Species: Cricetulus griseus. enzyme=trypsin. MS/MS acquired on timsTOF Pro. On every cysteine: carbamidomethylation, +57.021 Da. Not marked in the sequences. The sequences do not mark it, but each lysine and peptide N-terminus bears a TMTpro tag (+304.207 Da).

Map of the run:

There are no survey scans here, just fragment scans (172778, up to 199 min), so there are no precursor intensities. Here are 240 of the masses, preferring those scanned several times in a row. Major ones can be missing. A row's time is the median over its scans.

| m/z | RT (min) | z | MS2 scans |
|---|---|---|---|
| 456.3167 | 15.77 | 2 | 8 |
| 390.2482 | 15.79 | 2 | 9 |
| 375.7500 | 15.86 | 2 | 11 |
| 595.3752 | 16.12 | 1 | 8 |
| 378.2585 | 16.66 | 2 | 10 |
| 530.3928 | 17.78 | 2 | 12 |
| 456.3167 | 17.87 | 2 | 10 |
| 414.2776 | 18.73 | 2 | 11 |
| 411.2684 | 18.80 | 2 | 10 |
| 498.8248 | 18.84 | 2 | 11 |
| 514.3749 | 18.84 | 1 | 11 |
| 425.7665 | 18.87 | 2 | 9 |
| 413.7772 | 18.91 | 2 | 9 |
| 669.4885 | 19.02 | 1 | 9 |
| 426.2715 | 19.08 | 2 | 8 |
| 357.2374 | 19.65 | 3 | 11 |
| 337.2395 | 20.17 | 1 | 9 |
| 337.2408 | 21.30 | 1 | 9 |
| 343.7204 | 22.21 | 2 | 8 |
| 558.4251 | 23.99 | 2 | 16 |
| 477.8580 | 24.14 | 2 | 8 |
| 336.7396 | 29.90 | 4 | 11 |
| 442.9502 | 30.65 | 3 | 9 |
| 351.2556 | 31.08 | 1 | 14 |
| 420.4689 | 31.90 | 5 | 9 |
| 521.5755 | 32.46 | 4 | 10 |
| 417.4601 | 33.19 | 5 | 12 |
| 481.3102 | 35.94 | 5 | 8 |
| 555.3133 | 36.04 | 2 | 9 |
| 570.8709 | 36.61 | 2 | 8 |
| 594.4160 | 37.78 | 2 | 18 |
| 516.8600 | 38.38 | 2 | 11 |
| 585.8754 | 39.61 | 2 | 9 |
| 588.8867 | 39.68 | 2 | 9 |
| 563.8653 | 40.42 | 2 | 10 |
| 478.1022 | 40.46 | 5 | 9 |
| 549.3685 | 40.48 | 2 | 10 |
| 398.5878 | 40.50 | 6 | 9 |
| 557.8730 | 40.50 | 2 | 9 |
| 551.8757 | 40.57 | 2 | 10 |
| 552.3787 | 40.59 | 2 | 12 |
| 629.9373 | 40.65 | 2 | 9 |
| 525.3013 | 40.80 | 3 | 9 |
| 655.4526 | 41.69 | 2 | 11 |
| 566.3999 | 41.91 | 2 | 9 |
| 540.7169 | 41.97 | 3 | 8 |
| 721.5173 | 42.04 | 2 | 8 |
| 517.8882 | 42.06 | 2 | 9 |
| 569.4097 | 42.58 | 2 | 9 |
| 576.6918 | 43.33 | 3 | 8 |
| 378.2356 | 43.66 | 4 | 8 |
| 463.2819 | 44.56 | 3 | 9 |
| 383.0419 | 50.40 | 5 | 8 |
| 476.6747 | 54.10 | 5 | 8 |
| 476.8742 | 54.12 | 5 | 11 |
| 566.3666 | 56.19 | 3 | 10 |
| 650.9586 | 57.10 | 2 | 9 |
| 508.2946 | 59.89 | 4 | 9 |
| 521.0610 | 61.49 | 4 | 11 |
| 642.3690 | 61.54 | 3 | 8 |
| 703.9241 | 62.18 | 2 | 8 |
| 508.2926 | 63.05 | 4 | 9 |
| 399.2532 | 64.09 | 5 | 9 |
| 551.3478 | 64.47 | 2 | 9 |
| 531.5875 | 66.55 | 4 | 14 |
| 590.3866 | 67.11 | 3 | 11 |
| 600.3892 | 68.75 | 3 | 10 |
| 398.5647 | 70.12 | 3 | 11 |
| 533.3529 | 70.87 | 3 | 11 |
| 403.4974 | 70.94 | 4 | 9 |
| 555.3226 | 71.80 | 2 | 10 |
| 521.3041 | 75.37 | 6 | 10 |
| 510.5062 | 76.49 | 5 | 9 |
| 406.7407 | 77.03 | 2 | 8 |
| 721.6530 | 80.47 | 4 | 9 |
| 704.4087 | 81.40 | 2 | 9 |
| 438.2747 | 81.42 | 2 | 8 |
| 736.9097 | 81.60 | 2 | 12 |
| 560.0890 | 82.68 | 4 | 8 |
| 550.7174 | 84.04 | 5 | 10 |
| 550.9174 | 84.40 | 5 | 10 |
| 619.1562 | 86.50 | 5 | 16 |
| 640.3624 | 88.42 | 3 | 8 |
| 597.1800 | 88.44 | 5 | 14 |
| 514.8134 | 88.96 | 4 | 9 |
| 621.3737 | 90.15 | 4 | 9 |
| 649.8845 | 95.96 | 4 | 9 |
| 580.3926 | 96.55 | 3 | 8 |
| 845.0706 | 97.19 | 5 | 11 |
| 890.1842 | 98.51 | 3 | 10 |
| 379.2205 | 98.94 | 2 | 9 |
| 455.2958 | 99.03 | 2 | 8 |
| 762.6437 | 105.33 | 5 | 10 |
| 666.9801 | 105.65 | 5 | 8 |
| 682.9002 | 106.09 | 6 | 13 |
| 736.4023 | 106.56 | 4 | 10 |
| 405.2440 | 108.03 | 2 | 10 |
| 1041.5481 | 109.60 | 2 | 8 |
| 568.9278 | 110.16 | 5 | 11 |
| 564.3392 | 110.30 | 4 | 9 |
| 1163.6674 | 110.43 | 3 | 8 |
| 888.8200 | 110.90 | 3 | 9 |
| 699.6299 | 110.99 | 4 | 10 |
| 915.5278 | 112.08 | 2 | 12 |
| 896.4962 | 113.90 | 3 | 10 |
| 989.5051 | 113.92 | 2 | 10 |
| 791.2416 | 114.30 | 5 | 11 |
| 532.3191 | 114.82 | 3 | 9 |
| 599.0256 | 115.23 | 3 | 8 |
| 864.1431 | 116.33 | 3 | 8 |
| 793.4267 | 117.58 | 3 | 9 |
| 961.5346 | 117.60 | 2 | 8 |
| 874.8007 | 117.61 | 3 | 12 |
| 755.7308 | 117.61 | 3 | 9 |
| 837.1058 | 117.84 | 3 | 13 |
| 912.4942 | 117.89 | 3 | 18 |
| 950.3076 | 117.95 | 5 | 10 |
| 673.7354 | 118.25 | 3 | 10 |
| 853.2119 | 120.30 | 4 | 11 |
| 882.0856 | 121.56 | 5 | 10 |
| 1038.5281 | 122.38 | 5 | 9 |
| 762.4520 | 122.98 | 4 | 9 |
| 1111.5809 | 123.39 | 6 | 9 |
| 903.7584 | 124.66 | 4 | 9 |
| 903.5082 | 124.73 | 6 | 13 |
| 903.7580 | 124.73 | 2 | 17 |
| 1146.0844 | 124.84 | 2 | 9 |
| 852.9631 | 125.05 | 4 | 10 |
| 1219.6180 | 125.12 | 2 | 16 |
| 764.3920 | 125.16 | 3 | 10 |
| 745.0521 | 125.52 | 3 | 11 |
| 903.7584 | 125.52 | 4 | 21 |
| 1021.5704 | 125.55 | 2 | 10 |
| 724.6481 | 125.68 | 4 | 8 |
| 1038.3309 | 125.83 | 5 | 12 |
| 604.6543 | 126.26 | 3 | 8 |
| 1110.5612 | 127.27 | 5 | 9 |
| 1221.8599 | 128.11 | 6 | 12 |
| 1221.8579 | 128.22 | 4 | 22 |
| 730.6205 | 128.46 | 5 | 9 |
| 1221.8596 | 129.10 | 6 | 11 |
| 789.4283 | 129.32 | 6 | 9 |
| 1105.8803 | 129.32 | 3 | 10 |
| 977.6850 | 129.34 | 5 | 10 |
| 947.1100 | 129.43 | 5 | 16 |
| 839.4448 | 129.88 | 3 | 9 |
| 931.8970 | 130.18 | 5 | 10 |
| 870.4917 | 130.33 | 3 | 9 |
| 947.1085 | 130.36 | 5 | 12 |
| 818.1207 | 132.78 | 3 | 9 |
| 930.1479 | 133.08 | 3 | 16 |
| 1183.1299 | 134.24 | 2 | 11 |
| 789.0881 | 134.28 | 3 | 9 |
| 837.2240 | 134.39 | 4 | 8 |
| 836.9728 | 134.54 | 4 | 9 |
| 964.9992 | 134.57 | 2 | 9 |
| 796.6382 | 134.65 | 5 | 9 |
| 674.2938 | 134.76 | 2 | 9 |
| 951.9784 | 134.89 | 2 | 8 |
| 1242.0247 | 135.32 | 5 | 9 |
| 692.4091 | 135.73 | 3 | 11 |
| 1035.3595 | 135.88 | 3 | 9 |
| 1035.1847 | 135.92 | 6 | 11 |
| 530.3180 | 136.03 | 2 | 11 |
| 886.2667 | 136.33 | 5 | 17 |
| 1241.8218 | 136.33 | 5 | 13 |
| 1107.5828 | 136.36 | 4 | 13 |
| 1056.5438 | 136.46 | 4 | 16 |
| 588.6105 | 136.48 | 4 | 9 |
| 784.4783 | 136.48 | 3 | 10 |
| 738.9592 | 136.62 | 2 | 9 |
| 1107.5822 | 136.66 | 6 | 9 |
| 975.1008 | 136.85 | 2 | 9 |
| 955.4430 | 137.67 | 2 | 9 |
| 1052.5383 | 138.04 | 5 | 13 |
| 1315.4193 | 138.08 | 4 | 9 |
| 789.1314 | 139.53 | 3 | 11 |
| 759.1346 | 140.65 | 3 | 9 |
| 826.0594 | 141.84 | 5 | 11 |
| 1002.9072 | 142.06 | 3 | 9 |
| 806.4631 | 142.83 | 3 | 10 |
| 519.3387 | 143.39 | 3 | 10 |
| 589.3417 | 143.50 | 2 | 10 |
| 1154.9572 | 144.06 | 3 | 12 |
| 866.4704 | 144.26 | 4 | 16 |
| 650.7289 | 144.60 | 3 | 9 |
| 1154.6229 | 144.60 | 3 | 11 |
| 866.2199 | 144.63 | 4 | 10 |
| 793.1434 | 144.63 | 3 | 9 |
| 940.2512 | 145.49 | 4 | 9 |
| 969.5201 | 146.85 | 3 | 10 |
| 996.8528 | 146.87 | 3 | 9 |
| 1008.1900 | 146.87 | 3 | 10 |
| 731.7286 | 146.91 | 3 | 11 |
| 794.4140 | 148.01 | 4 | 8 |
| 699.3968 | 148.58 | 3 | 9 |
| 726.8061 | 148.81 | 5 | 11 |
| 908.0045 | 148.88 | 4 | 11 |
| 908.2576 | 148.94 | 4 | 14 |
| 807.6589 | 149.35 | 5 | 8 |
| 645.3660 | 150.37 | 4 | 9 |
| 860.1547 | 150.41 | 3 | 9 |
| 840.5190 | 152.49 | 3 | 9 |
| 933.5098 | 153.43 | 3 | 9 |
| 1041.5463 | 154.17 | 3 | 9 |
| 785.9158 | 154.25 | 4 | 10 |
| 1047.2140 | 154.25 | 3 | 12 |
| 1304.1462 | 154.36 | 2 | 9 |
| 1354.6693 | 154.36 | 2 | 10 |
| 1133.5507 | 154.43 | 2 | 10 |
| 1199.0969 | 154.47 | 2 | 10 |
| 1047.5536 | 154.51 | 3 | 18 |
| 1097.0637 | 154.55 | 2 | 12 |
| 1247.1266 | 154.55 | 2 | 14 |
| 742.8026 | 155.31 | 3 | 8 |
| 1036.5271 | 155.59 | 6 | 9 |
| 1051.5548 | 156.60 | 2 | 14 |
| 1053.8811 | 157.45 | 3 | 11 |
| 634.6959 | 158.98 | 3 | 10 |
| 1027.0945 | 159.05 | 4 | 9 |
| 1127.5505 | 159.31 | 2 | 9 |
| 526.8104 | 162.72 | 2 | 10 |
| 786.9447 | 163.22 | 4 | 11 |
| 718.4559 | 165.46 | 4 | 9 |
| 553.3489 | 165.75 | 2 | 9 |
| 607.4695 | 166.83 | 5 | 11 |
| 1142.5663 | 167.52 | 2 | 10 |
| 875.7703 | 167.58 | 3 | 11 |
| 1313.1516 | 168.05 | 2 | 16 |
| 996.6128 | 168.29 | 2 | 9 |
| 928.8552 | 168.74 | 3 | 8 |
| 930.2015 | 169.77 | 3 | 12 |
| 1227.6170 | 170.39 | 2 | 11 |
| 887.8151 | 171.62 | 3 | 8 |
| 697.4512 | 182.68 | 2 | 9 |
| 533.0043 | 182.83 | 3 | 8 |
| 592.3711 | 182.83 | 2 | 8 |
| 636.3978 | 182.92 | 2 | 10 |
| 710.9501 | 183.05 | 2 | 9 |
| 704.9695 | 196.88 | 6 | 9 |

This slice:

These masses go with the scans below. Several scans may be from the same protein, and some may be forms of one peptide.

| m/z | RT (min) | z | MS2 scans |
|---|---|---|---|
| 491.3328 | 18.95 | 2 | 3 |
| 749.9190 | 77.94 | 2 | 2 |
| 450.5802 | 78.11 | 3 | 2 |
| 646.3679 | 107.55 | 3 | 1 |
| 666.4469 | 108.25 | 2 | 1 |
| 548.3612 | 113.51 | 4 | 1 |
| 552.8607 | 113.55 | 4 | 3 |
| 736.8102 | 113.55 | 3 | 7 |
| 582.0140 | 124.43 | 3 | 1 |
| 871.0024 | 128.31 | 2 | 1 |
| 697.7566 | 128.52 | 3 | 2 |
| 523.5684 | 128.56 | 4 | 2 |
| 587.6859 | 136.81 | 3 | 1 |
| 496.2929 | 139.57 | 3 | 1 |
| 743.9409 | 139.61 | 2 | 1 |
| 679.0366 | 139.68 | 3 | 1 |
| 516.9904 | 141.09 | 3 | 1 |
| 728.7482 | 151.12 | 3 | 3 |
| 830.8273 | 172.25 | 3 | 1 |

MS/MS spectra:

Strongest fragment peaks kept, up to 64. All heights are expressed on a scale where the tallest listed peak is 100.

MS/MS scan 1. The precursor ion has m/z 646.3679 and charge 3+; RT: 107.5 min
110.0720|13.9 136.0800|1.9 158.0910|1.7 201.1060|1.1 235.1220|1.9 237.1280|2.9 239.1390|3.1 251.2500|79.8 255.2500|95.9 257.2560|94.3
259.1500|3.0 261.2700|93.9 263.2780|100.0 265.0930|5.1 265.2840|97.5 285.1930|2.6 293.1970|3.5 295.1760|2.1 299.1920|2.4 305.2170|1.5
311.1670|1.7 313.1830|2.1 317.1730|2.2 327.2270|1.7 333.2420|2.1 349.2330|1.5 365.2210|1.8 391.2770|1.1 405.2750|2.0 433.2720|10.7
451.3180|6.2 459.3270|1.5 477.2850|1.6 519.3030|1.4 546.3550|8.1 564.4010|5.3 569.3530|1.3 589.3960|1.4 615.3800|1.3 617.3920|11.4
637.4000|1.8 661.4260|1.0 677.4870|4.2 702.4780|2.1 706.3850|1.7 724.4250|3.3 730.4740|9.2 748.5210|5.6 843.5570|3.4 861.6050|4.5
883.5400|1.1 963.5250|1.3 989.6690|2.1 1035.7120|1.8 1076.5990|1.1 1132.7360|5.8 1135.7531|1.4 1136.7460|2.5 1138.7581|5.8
Fragment annotation: 110.0720 is Imm-H, 405.2750 is a_1, 433.2720 is b_1, 451.3180 is y_1, 546.3550 is b_2, 637.4000 is y_2, 706.3850 is b_3, 724.4250 is y_3, 963.5250 is b_6, 1076.5990 is b_7
Assignment: QICLSGLHSWK (highly likely, 90%)
From: Carnitine O-palmitoyltransferase 1, liver isoform (Cpt1a, A0A8C2QKQ4)

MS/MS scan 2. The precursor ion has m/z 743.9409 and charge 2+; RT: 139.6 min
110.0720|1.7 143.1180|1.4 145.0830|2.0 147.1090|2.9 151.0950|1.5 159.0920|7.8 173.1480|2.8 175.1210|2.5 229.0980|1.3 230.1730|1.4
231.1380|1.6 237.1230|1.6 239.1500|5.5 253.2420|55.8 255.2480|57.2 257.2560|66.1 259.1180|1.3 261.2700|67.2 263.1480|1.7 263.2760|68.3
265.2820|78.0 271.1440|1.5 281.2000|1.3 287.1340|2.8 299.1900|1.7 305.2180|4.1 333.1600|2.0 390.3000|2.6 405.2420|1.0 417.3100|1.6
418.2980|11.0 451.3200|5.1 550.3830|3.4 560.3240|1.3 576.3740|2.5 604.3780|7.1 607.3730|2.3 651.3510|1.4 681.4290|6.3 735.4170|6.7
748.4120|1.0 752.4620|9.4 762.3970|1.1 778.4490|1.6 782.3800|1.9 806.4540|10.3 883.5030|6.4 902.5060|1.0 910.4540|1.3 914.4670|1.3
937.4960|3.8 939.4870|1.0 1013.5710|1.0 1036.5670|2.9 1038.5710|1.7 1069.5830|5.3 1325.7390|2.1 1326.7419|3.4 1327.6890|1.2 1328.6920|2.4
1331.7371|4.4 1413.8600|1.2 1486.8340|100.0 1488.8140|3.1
Fragment annotation: 159.0920 is Imm-W, 390.3000 is a_1, 418.2980 is b_1, 451.3200 is y_1, 550.3830 is y_2, 604.3780 is b_2, 681.4290 is y_3, 735.4170 is b_3, 752.4620 is y_4, 806.4540 is b_4, 883.5030 is y_5, 937.4960 is b_5, 1036.5670 is b_6, 1069.5830 is y_6
Assignment: IWMAMVK (highly likely, 90%)
From: Carnitine O-palmitoyltransferase 1, liver isoform (Cpt1a, A0A8C2QKQ4)

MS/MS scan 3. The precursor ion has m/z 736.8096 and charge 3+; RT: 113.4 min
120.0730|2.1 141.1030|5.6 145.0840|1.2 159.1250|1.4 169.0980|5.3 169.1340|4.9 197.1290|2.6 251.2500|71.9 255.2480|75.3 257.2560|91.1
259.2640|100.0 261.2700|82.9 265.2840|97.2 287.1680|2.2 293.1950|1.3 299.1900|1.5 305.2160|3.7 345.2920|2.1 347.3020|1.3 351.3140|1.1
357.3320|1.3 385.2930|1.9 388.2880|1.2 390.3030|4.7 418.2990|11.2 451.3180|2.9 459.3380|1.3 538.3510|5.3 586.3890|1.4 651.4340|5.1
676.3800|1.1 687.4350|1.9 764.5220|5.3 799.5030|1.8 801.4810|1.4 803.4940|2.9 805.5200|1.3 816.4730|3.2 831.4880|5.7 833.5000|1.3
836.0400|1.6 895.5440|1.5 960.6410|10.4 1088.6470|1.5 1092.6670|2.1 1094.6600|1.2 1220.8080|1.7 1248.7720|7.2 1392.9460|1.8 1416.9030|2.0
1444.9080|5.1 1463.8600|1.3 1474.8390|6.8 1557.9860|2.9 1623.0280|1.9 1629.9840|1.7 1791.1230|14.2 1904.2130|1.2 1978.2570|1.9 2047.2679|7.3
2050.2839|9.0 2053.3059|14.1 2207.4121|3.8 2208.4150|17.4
Fragment annotation: 305.2160 is tag ion, 390.3030 is a_1, 418.2990 is b_1, 451.3180 is y_1, 538.3510 is y_2, 586.3890 is b_3, 651.4340 is y_3, 687.4350 is b_4, 764.5220 is y_4, 816.4730 is b_5, 836.0400 is b_10²⁺, 960.6410 is y_6, 1248.7720 is b_6, 1392.9460 is y_7, 1416.9030 is a_8, 1444.9080 is b_8, 1557.9860 is b_9, 1623.0280 is y_9, 1791.1230 is y_11, 2208.4150 is parent
Assignment: LPATEKPVLLSK (highly likely, 90%)
From: Hypoxia up-regulated protein 1 (HYOU1, Q60432)

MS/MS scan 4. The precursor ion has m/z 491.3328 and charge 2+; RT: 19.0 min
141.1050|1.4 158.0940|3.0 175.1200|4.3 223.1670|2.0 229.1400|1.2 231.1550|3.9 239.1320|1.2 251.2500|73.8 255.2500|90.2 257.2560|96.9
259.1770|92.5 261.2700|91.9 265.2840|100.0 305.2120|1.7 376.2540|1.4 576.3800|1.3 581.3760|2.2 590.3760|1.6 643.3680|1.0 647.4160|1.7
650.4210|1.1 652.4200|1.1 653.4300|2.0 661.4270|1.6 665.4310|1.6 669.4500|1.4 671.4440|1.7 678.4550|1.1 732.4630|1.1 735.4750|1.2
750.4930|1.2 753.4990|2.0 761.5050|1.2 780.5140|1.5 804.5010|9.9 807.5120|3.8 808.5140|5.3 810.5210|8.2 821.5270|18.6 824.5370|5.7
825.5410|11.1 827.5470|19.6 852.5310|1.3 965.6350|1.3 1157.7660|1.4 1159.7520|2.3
Fragment annotation: -
Assignment: no confident match

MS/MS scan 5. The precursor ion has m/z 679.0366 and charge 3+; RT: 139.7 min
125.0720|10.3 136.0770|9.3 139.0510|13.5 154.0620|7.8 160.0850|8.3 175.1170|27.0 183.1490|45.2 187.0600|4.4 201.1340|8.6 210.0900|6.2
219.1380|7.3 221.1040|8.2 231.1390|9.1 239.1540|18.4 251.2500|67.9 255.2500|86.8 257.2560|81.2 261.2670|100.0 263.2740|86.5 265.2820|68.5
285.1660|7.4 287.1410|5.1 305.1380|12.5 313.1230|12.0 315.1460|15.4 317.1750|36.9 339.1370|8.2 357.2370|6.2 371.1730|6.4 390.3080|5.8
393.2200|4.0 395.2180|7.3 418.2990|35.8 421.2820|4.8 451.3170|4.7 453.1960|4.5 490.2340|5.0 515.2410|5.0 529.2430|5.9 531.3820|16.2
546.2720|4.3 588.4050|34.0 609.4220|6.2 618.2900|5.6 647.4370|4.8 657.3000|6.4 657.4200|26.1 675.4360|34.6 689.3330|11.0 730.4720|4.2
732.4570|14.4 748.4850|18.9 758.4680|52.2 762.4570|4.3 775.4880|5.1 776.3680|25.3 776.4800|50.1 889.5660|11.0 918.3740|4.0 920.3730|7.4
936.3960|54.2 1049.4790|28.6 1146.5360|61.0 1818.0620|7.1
Fragment annotation: 175.1170 is y_1, 371.1730 is int. PLC, 390.3080 is a_1, 418.2990 is b_1, 490.2340 is y_3, 529.2430 is int. PLCSA, 531.3820 is b_2, 588.4050 is b_3, 618.2900 is y_4, 647.4370 is a_4, 657.3000 is int. PLCSAQ, 657.4200 is b_4-H2O, 675.4360 is b_4, 689.3330 is y_5, 748.4850 is a_5, 758.4680 is b_5-H2O, 776.3680 is y_6, 776.4800 is b_5, 889.5660 is b_6, 918.3740 is y_7-H2O, 936.3960 is y_7, 1049.4790 is y_8, 1146.5360 is y_9
Assignment: LLGSTIPLCSAQWER (almost certain, 99%)
From: Carnitine O-palmitoyltransferase 1, liver isoform (Cpt1a, A0A8C2QKQ4)

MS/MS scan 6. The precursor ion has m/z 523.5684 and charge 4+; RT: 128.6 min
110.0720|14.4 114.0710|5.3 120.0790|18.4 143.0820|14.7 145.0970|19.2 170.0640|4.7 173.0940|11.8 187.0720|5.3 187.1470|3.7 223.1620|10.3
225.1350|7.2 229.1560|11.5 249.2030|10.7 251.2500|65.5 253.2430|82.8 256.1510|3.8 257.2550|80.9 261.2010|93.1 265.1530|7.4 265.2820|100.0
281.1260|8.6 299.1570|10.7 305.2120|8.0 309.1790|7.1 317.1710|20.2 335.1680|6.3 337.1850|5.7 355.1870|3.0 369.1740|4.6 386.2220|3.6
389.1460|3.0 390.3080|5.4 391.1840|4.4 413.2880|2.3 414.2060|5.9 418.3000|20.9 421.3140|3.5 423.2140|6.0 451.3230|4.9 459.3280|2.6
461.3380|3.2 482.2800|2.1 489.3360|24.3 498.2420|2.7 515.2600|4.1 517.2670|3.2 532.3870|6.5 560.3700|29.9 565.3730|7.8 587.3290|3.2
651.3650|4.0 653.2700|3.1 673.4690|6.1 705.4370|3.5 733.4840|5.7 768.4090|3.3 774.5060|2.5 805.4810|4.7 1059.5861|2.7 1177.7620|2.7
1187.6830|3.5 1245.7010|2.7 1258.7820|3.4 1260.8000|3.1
Fragment annotation: 390.3080 is a_1, 418.3000 is b_1, 451.3230 is y_1, 461.3380 is a_2, 489.3360 is b_2, 532.3870 is a_3, 560.3700 is b_3, 673.4690 is b_4, 774.5060 is b_5, 805.4810 is y_4
Assignment: LAALTAADRVPWAK (highly likely, 90%)
From: Carnitine O-palmitoyltransferase 1, liver isoform (Cpt1a, A0A8C2QKQ4)

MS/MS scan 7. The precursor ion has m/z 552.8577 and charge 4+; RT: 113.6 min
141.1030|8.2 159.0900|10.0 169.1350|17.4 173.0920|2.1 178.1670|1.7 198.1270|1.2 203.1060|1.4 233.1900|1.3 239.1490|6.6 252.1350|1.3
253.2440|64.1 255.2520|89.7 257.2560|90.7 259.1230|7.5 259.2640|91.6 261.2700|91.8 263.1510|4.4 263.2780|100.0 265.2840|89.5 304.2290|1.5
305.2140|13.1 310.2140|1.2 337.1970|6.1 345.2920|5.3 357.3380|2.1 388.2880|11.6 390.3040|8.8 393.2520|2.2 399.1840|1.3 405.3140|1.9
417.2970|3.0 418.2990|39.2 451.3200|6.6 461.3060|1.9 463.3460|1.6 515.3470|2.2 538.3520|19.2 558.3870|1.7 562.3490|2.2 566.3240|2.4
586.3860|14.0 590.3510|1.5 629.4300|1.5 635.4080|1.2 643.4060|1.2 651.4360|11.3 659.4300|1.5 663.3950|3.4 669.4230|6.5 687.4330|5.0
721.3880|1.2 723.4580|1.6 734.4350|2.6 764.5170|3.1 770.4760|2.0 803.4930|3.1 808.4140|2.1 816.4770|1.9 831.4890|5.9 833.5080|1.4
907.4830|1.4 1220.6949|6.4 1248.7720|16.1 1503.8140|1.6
The same neutral mass as scan 3, in a different charge state and at about the same time. Recurring here: that scan's b_3, b_4, b_5, b_6, y_1, y_2, y_3 and y_4.
Fragment annotation: 305.2140 is tag ion, 390.3040 is a_1, 418.2990 is b_1, 451.3200 is y_1, 515.3470 is b_2, 538.3520 is y_2, 558.3870 is a_3, 586.3860 is b_3, 651.4360 is y_3, 669.4230 is b_4-H2O, 687.4330 is b_4, 764.5170 is y_4, 770.4760 is b_9-H2O²⁺, 803.4930 is y_9-NH3²⁺, 816.4770 is b_5, 1248.7720 is b_6
Assignment: LPATEKPVLLSK (almost certain, 99%)
From: Hypoxia up-regulated protein 1 (HYOU1, Q60432)

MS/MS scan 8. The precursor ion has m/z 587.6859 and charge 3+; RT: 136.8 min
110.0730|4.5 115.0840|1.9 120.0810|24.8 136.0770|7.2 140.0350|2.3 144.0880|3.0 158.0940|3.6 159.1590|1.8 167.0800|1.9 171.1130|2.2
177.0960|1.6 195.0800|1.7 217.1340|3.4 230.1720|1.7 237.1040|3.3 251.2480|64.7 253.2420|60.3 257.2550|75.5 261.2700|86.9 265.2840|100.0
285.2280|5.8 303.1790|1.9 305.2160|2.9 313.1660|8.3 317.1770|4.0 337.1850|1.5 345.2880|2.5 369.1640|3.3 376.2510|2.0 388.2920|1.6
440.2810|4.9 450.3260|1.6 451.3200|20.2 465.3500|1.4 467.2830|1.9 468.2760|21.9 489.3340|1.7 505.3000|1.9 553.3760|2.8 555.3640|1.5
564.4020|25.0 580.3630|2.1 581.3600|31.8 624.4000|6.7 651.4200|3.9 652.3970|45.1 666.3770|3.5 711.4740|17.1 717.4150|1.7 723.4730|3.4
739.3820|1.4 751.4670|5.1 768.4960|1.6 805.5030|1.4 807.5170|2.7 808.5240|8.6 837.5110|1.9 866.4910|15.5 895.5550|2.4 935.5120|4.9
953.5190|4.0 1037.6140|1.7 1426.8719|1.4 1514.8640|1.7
Fragment annotation: 120.0810 is Imm-F, 136.0770 is Imm-Y, 305.2160 is tag ion, 440.2810 is a_1, 451.3200 is y_1, 468.2760 is b_1, 564.4020 is y_2, 581.3600 is b_2, 624.4000 is a_3, 652.3970 is b_3, 711.4740 is y_3, 723.4730 is a_4, 751.4670 is b_4, 808.5240 is y_4, 866.4910 is b_5, 895.5550 is y_5, 935.5120 is b_6-H2O, 953.5190 is b_6
Assignment: YLAVDSPFLK (almost certain, 99%)
From: Carnitine O-palmitoyltransferase 1, liver isoform (Cpt1a, A0A8C2QKQ4)

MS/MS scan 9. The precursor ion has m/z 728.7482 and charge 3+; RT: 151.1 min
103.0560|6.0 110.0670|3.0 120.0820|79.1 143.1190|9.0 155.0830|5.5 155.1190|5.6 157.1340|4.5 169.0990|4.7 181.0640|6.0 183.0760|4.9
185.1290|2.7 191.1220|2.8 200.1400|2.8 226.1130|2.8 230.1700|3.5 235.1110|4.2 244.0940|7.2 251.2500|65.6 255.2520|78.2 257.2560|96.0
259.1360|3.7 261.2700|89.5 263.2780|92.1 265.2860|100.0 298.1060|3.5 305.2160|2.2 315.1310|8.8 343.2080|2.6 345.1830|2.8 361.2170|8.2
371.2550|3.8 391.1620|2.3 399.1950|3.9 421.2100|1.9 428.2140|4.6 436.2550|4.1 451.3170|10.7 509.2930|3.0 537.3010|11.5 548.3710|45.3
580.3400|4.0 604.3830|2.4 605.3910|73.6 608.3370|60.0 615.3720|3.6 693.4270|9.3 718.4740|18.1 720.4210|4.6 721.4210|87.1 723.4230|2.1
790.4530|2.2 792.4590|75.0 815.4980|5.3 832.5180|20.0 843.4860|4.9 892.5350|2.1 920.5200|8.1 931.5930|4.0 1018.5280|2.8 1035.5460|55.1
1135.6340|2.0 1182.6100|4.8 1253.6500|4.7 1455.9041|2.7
Fragment annotation: 120.0820 is Imm-F, 157.1340 is int. AL-CO, 185.1290 is int. AL, 244.0940 is int. QD, 305.2160 is tag ion, 315.1310 is int. AQD, 391.1620 is int. QDF, 428.2140 is int. LAQD, 436.2550 is b_1, 451.3170 is y_1, 537.3010 is b_2, 548.3710 is y_2, 580.3400 is a_3, 605.3910 is y_3, 608.3370 is b_3, 693.4270 is a_4, 718.4740 is y_4, 721.4210 is b_4, 792.4590 is b_5, 815.4980 is y_5-NH3, 832.5180 is y_5, 920.5200 is b_6, 931.5930 is y_6, 1018.5280 is b_7-NH3, 1035.5460 is b_7, 1182.6100 is b_8, 1253.6500 is b_9
Assignment: MTALAQDFAVNLGPK (almost certain, 99%)
From: Carnitine O-palmitoyltransferase 1, liver isoform (Cpt1a, A0A8C2QKQ4)

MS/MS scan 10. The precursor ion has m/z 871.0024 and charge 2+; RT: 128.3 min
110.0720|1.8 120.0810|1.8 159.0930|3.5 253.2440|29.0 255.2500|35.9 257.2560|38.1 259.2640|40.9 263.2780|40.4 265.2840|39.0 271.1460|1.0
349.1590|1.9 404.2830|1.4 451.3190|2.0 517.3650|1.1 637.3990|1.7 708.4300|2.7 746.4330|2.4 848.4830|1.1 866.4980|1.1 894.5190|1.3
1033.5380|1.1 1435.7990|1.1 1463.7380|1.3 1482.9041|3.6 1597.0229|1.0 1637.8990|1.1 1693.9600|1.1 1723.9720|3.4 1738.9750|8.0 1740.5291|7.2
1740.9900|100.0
Fragment annotation: 159.0930 is Imm-W, 404.2830 is b_1, 451.3190 is y_1, 517.3650 is b_2, 637.3990 is y_2, 708.4300 is y_3, 746.4330 is b_4, 894.5190 is y_4, 1740.9900 is parent
Assignment: VINDTWAWK (highly likely, 90%)
From: Hypoxia up-regulated protein 1 (HYOU1, Q60432)

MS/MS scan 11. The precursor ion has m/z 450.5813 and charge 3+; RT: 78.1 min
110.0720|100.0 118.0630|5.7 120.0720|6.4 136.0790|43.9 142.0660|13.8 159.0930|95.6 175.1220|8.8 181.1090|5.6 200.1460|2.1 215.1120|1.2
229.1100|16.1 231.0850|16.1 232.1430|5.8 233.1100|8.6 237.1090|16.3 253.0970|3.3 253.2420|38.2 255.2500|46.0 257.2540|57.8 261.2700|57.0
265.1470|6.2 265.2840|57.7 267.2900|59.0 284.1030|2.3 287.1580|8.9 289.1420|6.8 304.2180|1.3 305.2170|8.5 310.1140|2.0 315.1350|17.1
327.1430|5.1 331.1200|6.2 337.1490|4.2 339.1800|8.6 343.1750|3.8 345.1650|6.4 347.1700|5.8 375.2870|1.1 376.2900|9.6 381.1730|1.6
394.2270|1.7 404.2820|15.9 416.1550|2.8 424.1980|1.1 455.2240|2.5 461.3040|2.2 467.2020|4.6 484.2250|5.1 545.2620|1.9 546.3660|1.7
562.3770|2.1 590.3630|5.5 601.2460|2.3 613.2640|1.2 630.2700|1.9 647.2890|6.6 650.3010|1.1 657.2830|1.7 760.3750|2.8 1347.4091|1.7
Fragment annotation: 110.0720 is Imm-H, 159.0930 is Imm-W, 175.1220 is y_1, 215.1120 is y_2-NH3, 232.1430 is y_2, 305.2170 is tag ion, 310.1140 is int. HDG, 347.1700 is y_3, 376.2900 is a_1, 404.2820 is b_1, 416.1550 is int. YHD, 467.2020 is y_4-NH3, 484.2250 is y_4, 562.3770 is a_2, 590.3630 is b_2, 630.2700 is y_5-NH3, 647.2890 is y_5, 760.3750 is y_6
Assignment: VWLYHDGR (almost certain, 99%)
From: Carnitine O-palmitoyltransferase 1, liver isoform (Cpt1a, A0A8C2QKQ4)

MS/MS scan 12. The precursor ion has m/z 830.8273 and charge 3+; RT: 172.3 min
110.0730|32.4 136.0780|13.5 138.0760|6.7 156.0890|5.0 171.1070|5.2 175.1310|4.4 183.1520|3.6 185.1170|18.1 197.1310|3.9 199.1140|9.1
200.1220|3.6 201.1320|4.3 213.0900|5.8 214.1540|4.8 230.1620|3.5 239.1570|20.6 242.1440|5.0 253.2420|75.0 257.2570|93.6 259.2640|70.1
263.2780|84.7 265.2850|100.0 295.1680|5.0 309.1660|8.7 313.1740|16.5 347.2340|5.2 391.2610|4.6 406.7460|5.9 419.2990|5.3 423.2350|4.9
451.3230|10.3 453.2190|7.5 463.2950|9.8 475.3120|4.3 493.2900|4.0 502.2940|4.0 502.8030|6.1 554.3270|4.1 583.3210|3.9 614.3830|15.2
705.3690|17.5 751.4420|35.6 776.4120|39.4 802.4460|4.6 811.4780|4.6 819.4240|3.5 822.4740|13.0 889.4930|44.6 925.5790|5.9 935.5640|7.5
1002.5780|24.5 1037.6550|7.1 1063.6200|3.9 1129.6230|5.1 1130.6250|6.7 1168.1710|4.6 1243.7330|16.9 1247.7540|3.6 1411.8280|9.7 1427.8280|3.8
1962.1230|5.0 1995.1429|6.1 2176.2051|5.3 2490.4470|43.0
Fragment annotation: 110.0730 is Imm-H, 136.0780 is Imm-Y, 451.3230 is y_1, 493.2900 is b_2, 614.3830 is y_2, 705.3690 is b_4, 751.4420 is y_3, 776.4120 is b_5, 822.4740 is y_4, 889.4930 is b_6, 935.5640 is y_5, 1002.5780 is b_7, 1063.6200 is y_6, 1130.6250 is b_8, 1243.7330 is b_9, 1247.7540 is y_8, 1427.8280 is b_11, 2490.4470 is parent
Assignment: TSPDALIQLALQLAHYK (almost certain, 99%)
From: Carnitine O-palmitoyltransferase 1, liver isoform (Cpt1a, A0A8C2QKQ4)

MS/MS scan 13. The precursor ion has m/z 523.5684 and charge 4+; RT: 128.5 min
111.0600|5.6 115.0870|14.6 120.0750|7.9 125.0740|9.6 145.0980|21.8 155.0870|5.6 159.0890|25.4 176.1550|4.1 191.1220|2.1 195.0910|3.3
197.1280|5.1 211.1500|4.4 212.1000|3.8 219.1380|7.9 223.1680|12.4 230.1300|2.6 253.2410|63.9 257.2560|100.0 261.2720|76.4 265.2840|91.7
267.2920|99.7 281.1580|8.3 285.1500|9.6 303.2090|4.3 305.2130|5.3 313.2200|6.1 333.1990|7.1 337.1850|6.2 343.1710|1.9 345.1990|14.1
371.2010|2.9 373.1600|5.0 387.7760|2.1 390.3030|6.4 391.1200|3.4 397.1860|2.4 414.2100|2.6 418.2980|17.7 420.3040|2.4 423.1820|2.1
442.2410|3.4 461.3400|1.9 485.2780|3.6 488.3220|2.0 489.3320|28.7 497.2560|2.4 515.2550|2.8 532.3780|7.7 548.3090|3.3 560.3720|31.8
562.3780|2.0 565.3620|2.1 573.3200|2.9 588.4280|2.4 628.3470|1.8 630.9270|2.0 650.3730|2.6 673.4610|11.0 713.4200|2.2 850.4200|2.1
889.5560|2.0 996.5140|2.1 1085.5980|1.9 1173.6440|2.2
Same precursor as scan 6 and at about the same time. Shared peaks include that scan's b_1, b_2, b_3 and b_4.
Fragment annotation: 159.0890 is Imm-W, 305.2130 is tag ion, 390.3030 is a_1, 418.2980 is b_1, 461.3400 is a_2, 489.3320 is b_2, 532.3780 is a_3, 560.3720 is b_3, 650.3730 is y_9-H2O²⁺, 673.4610 is b_4
Assignment: LAALTAADRVPWAK (highly likely, 90%)
From: Carnitine O-palmitoyltransferase 1, liver isoform (Cpt1a, A0A8C2QKQ4)

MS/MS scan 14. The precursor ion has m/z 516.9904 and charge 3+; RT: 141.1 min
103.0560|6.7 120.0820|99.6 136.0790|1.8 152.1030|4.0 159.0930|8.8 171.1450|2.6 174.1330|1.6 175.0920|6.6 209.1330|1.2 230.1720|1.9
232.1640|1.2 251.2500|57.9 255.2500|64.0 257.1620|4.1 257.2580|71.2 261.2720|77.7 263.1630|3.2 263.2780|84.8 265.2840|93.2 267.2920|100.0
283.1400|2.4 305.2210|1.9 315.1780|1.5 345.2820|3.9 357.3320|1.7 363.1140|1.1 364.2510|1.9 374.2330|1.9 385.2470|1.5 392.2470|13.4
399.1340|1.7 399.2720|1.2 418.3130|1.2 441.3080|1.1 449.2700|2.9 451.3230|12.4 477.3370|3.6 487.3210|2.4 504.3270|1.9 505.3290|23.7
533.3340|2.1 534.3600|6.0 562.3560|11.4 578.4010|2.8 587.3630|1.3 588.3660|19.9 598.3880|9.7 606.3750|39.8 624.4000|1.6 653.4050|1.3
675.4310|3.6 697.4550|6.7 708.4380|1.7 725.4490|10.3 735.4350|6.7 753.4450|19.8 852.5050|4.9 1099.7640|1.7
Fragment annotation: 120.0820 is Imm-F, 364.2510 is a_1, 392.2470 is b_1, 451.3230 is y_1, 477.3370 is a_2, 487.3210 is b_2-H2O, 505.3290 is b_2, 588.3660 is b_3-H2O, 598.3880 is y_2, 606.3750 is b_3, 697.4550 is y_3, 725.4490 is a_4, 735.4350 is b_4-H2O, 753.4450 is b_4, 852.5050 is b_5
Assignment: SLTFVVFK (almost certain, 99%)
From: Carnitine O-palmitoyltransferase 1, liver isoform (Cpt1a, A0A8C2QKQ4)

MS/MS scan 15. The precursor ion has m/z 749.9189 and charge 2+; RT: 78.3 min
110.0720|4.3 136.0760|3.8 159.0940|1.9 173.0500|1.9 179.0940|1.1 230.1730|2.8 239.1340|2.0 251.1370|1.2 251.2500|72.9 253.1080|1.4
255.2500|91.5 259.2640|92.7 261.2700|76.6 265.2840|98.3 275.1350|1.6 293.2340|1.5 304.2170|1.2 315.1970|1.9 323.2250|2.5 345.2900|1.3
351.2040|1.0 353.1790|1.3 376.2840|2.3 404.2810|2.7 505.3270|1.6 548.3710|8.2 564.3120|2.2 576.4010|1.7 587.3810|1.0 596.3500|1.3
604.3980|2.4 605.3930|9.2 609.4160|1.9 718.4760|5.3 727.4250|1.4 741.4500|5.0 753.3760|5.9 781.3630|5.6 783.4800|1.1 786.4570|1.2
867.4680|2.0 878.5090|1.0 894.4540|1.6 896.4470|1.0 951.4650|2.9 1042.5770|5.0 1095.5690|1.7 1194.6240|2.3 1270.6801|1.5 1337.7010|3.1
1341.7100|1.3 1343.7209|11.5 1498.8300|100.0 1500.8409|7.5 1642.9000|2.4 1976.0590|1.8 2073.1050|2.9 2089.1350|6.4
Fragment annotation: 376.2840 is a_1, 404.2810 is b_1, 548.3710 is y_2, 564.3120 is b_2, 587.3810 is y_3-H2O, 605.3930 is y_3, 718.4760 is y_4, 781.3630 is b_4, 878.5090 is y_5, 894.4540 is b_5, 951.4650 is b_6, 1498.8300 is parent
Assignment: VCGCLGPK (highly likely, 90%)
From: Programmed cell death protein 2 (I79_012437, G3HNU2)

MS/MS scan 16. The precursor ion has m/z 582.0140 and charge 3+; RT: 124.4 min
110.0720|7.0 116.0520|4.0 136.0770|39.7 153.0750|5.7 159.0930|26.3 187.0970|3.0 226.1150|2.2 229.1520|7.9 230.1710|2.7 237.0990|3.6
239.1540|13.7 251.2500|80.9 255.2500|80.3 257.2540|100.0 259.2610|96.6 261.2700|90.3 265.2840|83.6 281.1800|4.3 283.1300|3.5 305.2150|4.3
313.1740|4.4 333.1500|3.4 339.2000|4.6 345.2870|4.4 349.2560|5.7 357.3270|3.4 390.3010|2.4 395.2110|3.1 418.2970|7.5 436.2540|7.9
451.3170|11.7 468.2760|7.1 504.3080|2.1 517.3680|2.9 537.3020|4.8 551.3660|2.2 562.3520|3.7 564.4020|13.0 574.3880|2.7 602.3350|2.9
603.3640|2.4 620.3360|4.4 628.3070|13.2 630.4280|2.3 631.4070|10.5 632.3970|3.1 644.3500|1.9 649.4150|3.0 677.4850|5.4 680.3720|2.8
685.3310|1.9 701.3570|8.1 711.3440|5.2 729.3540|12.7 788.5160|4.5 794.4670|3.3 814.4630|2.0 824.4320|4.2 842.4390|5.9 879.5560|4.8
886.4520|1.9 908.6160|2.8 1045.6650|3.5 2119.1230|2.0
Fragment annotation: 136.0770 is Imm-Y, 305.2150 is tag ion, 451.3170 is y_1, 468.2760 is b_1, 564.4020 is y_2, 628.3070 is b_2, 677.4850 is y_3, 701.3570 is a_3, 711.3440 is b_3-H2O, 729.3540 is b_3, 788.5160 is y_4-NH3, 824.4320 is b_4-H2O, 842.4390 is b_4
Assignment: YCTLPQILK (highly likely, 90%)
From: Phytanoyl-CoA dioxygenase, peroxisomal (Phyh, G3GVQ7)

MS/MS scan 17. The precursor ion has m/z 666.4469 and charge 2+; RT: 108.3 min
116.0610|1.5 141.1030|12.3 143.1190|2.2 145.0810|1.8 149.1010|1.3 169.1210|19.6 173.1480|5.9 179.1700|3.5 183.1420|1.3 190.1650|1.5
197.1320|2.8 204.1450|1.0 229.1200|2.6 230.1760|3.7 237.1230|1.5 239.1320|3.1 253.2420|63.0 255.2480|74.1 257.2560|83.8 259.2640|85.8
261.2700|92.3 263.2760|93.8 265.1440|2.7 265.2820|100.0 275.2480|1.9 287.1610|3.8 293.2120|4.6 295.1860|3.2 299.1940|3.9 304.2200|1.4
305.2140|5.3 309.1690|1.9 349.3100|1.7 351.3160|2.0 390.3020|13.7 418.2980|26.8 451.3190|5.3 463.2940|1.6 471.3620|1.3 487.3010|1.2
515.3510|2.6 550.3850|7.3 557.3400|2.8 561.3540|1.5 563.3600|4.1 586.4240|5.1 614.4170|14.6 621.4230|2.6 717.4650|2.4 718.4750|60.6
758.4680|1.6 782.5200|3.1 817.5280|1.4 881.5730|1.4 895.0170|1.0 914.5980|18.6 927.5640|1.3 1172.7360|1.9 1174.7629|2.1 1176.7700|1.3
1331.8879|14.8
Fragment annotation: 305.2140 is tag ion, 390.3020 is a_1, 418.2980 is b_1, 451.3190 is y_1, 515.3510 is b_2, 550.3850 is y_2, 586.4240 is a_3, 614.4170 is b_3, 621.4230 is y_3, 718.4750 is y_4, 881.5730 is b_6, 914.5980 is y_6, 1331.8879 is parent
Assignment: LPVPAVK (almost certain, 99%)
From: Carnitine O-palmitoyltransferase 1, liver isoform (Cpt1a, A0A8C2QKQ4)

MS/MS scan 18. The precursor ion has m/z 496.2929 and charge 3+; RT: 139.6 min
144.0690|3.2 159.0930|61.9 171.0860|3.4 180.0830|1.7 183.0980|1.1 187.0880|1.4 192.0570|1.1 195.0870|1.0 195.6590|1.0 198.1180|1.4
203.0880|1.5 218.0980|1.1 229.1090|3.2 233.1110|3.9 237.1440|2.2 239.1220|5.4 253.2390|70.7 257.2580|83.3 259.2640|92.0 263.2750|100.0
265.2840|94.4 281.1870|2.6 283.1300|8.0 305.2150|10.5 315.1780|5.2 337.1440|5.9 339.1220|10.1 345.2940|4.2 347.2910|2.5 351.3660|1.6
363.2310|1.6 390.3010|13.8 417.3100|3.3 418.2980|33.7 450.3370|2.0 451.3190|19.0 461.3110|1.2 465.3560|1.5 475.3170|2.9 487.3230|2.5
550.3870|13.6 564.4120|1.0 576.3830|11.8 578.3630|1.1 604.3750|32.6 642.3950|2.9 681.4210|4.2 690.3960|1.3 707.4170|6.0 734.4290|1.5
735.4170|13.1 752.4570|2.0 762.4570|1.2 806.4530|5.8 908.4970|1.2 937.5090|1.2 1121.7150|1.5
The same neutral mass as scan 2, in a different charge state and at about the same time. The peaks in common include that scan's b_1, b_2, b_3, b_4, y_1, y_2, y_3 and y_4.
Fragment annotation: 159.0930 is Imm-W, 305.2150 is tag ion, 390.3010 is a_1, 418.2980 is b_1, 451.3190 is y_1, 550.3870 is y_2, 576.3830 is a_2, 604.3750 is b_2, 681.4210 is y_3, 707.4170 is a_3, 735.4170 is b_3, 752.4570 is y_4, 806.4530 is b_4
Assignment: IWMAMVK (highly likely, 90%)
From: Carnitine O-palmitoyltransferase 1, liver isoform (Cpt1a, A0A8C2QKQ4)

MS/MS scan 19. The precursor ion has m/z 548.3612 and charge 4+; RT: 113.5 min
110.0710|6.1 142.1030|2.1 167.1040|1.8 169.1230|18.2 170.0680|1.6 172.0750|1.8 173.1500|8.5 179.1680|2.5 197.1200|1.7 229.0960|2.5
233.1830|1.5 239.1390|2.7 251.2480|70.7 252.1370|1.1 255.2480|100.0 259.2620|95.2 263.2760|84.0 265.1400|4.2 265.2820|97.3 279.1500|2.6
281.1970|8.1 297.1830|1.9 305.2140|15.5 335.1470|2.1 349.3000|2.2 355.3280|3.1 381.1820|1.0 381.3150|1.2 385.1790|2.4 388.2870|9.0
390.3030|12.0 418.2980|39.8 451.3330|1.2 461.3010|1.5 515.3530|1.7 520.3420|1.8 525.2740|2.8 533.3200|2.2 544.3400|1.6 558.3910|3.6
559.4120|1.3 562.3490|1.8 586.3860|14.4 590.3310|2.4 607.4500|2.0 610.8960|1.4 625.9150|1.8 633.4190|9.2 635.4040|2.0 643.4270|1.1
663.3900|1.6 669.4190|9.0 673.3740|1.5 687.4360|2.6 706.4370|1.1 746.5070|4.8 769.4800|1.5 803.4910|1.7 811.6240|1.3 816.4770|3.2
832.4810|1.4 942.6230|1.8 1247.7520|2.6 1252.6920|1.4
Fragment annotation: 305.2140 is tag ion, 390.3030 is a_1, 418.2980 is b_1, 515.3530 is b_2, 520.3420 is y_2, 558.3910 is a_3, 586.3860 is b_3, 633.4190 is y_3, 669.4190 is b_4-H2O, 687.4360 is b_4, 746.5070 is y_4, 816.4770 is b_5, 942.6230 is y_6
Assignment: LPATEKPVLLS(-h2o)K (about even, 40%)
From: Hypoxia up-regulated protein 1 (HYOU1, Q60432), if the peptide is right

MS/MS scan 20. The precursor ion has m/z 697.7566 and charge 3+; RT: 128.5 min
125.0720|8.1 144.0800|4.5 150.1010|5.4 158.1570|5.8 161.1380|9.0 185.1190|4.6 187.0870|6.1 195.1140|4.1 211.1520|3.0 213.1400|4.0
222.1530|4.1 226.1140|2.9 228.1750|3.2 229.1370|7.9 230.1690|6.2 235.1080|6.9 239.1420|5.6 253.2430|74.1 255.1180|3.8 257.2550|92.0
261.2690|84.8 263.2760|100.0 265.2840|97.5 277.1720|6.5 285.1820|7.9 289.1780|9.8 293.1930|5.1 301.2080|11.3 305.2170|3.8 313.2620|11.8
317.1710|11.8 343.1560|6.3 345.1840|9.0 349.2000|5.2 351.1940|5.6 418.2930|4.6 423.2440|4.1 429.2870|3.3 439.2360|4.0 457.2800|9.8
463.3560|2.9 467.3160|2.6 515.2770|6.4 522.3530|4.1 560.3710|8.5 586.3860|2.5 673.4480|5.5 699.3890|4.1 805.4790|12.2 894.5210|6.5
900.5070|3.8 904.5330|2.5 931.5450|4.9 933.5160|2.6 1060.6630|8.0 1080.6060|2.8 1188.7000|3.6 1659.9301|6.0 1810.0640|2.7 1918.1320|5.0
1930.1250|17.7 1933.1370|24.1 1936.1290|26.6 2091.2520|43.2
The same neutral mass as scan 6, in a different charge state and at about the same time. Recurring here: scan 6's b_1, b_3 and y_4.
Fragment annotation: 418.2930 is b_1, 522.3530 is y_2, 560.3710 is b_3, 673.4480 is b_4, 805.4790 is y_4, 904.5330 is y_5, 1060.6630 is y_6
Assignment: LAALTAADRVPWAK (highly likely, 90%)
From: Carnitine O-palmitoyltransferase 1, liver isoform (Cpt1a, A0A8C2QKQ4)

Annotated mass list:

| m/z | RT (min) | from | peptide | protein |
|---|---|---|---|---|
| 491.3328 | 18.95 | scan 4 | unknown | - |
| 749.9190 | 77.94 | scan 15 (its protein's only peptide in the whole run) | VCGCLGPK | Programmed cell death protein 2 (G3HNU2) (rests on one peptide) |
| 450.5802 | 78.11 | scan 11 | VWLYHDGR | Cpt1a |
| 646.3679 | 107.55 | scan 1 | QICLSGLHSWK | Cpt1a |
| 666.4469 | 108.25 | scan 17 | LPVPAVK | Cpt1a |
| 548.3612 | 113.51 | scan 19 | LPATEKPVLLS(-h2o)K (only a guess) | HYOU1, if the peptide is right |
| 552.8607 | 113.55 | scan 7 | LPATEKPVLLSK | HYOU1 |
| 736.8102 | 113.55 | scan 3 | LPATEKPVLLSK | HYOU1 |
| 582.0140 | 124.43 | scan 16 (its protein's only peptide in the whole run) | YCTLPQILK | Phyh (rests on one peptide) |
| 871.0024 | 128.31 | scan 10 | VINDTWAWK | HYOU1 |
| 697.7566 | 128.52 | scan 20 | LAALTAADRVPWAK | Cpt1a |
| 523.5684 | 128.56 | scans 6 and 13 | LAALTAADRVPWAK | Cpt1a |
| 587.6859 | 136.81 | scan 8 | YLAVDSPFLK | Cpt1a |
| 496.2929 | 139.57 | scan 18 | IWMAMVK | Cpt1a |
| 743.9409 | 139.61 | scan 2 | IWMAMVK | Cpt1a |
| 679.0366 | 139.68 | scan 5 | LLGSTIPLCSAQWER | Cpt1a |
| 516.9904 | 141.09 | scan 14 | SLTFVVFK | Cpt1a |
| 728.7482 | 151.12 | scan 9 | MTALAQDFAVNLGPK | Cpt1a |
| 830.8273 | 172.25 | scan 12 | TSPDALIQLALQLAHYK | Cpt1a |

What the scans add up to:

- Scans 1, 2, 5, 6, 8, 9, 11, 12, 13, 14, 17, 18 and 20: 10 peptides of Carnitine O-palmitoyltransferase 1, liver isoform (Cpt1a, A0A8C2QKQ4). These scans cover residues 30-40, 149-155, 174-180, 202-216, 296-310, 345-352, 380-393, 456-463, 564-580 and 666-675 of its 773 residues.
- Scans 3, 7 and 10: 2 peptides of Hypoxia up-regulated protein 1 (HYOU1, Q60432). These scans cover residues 860-868 and 878-889 of its 999 residues. Scan 19 may belong here too.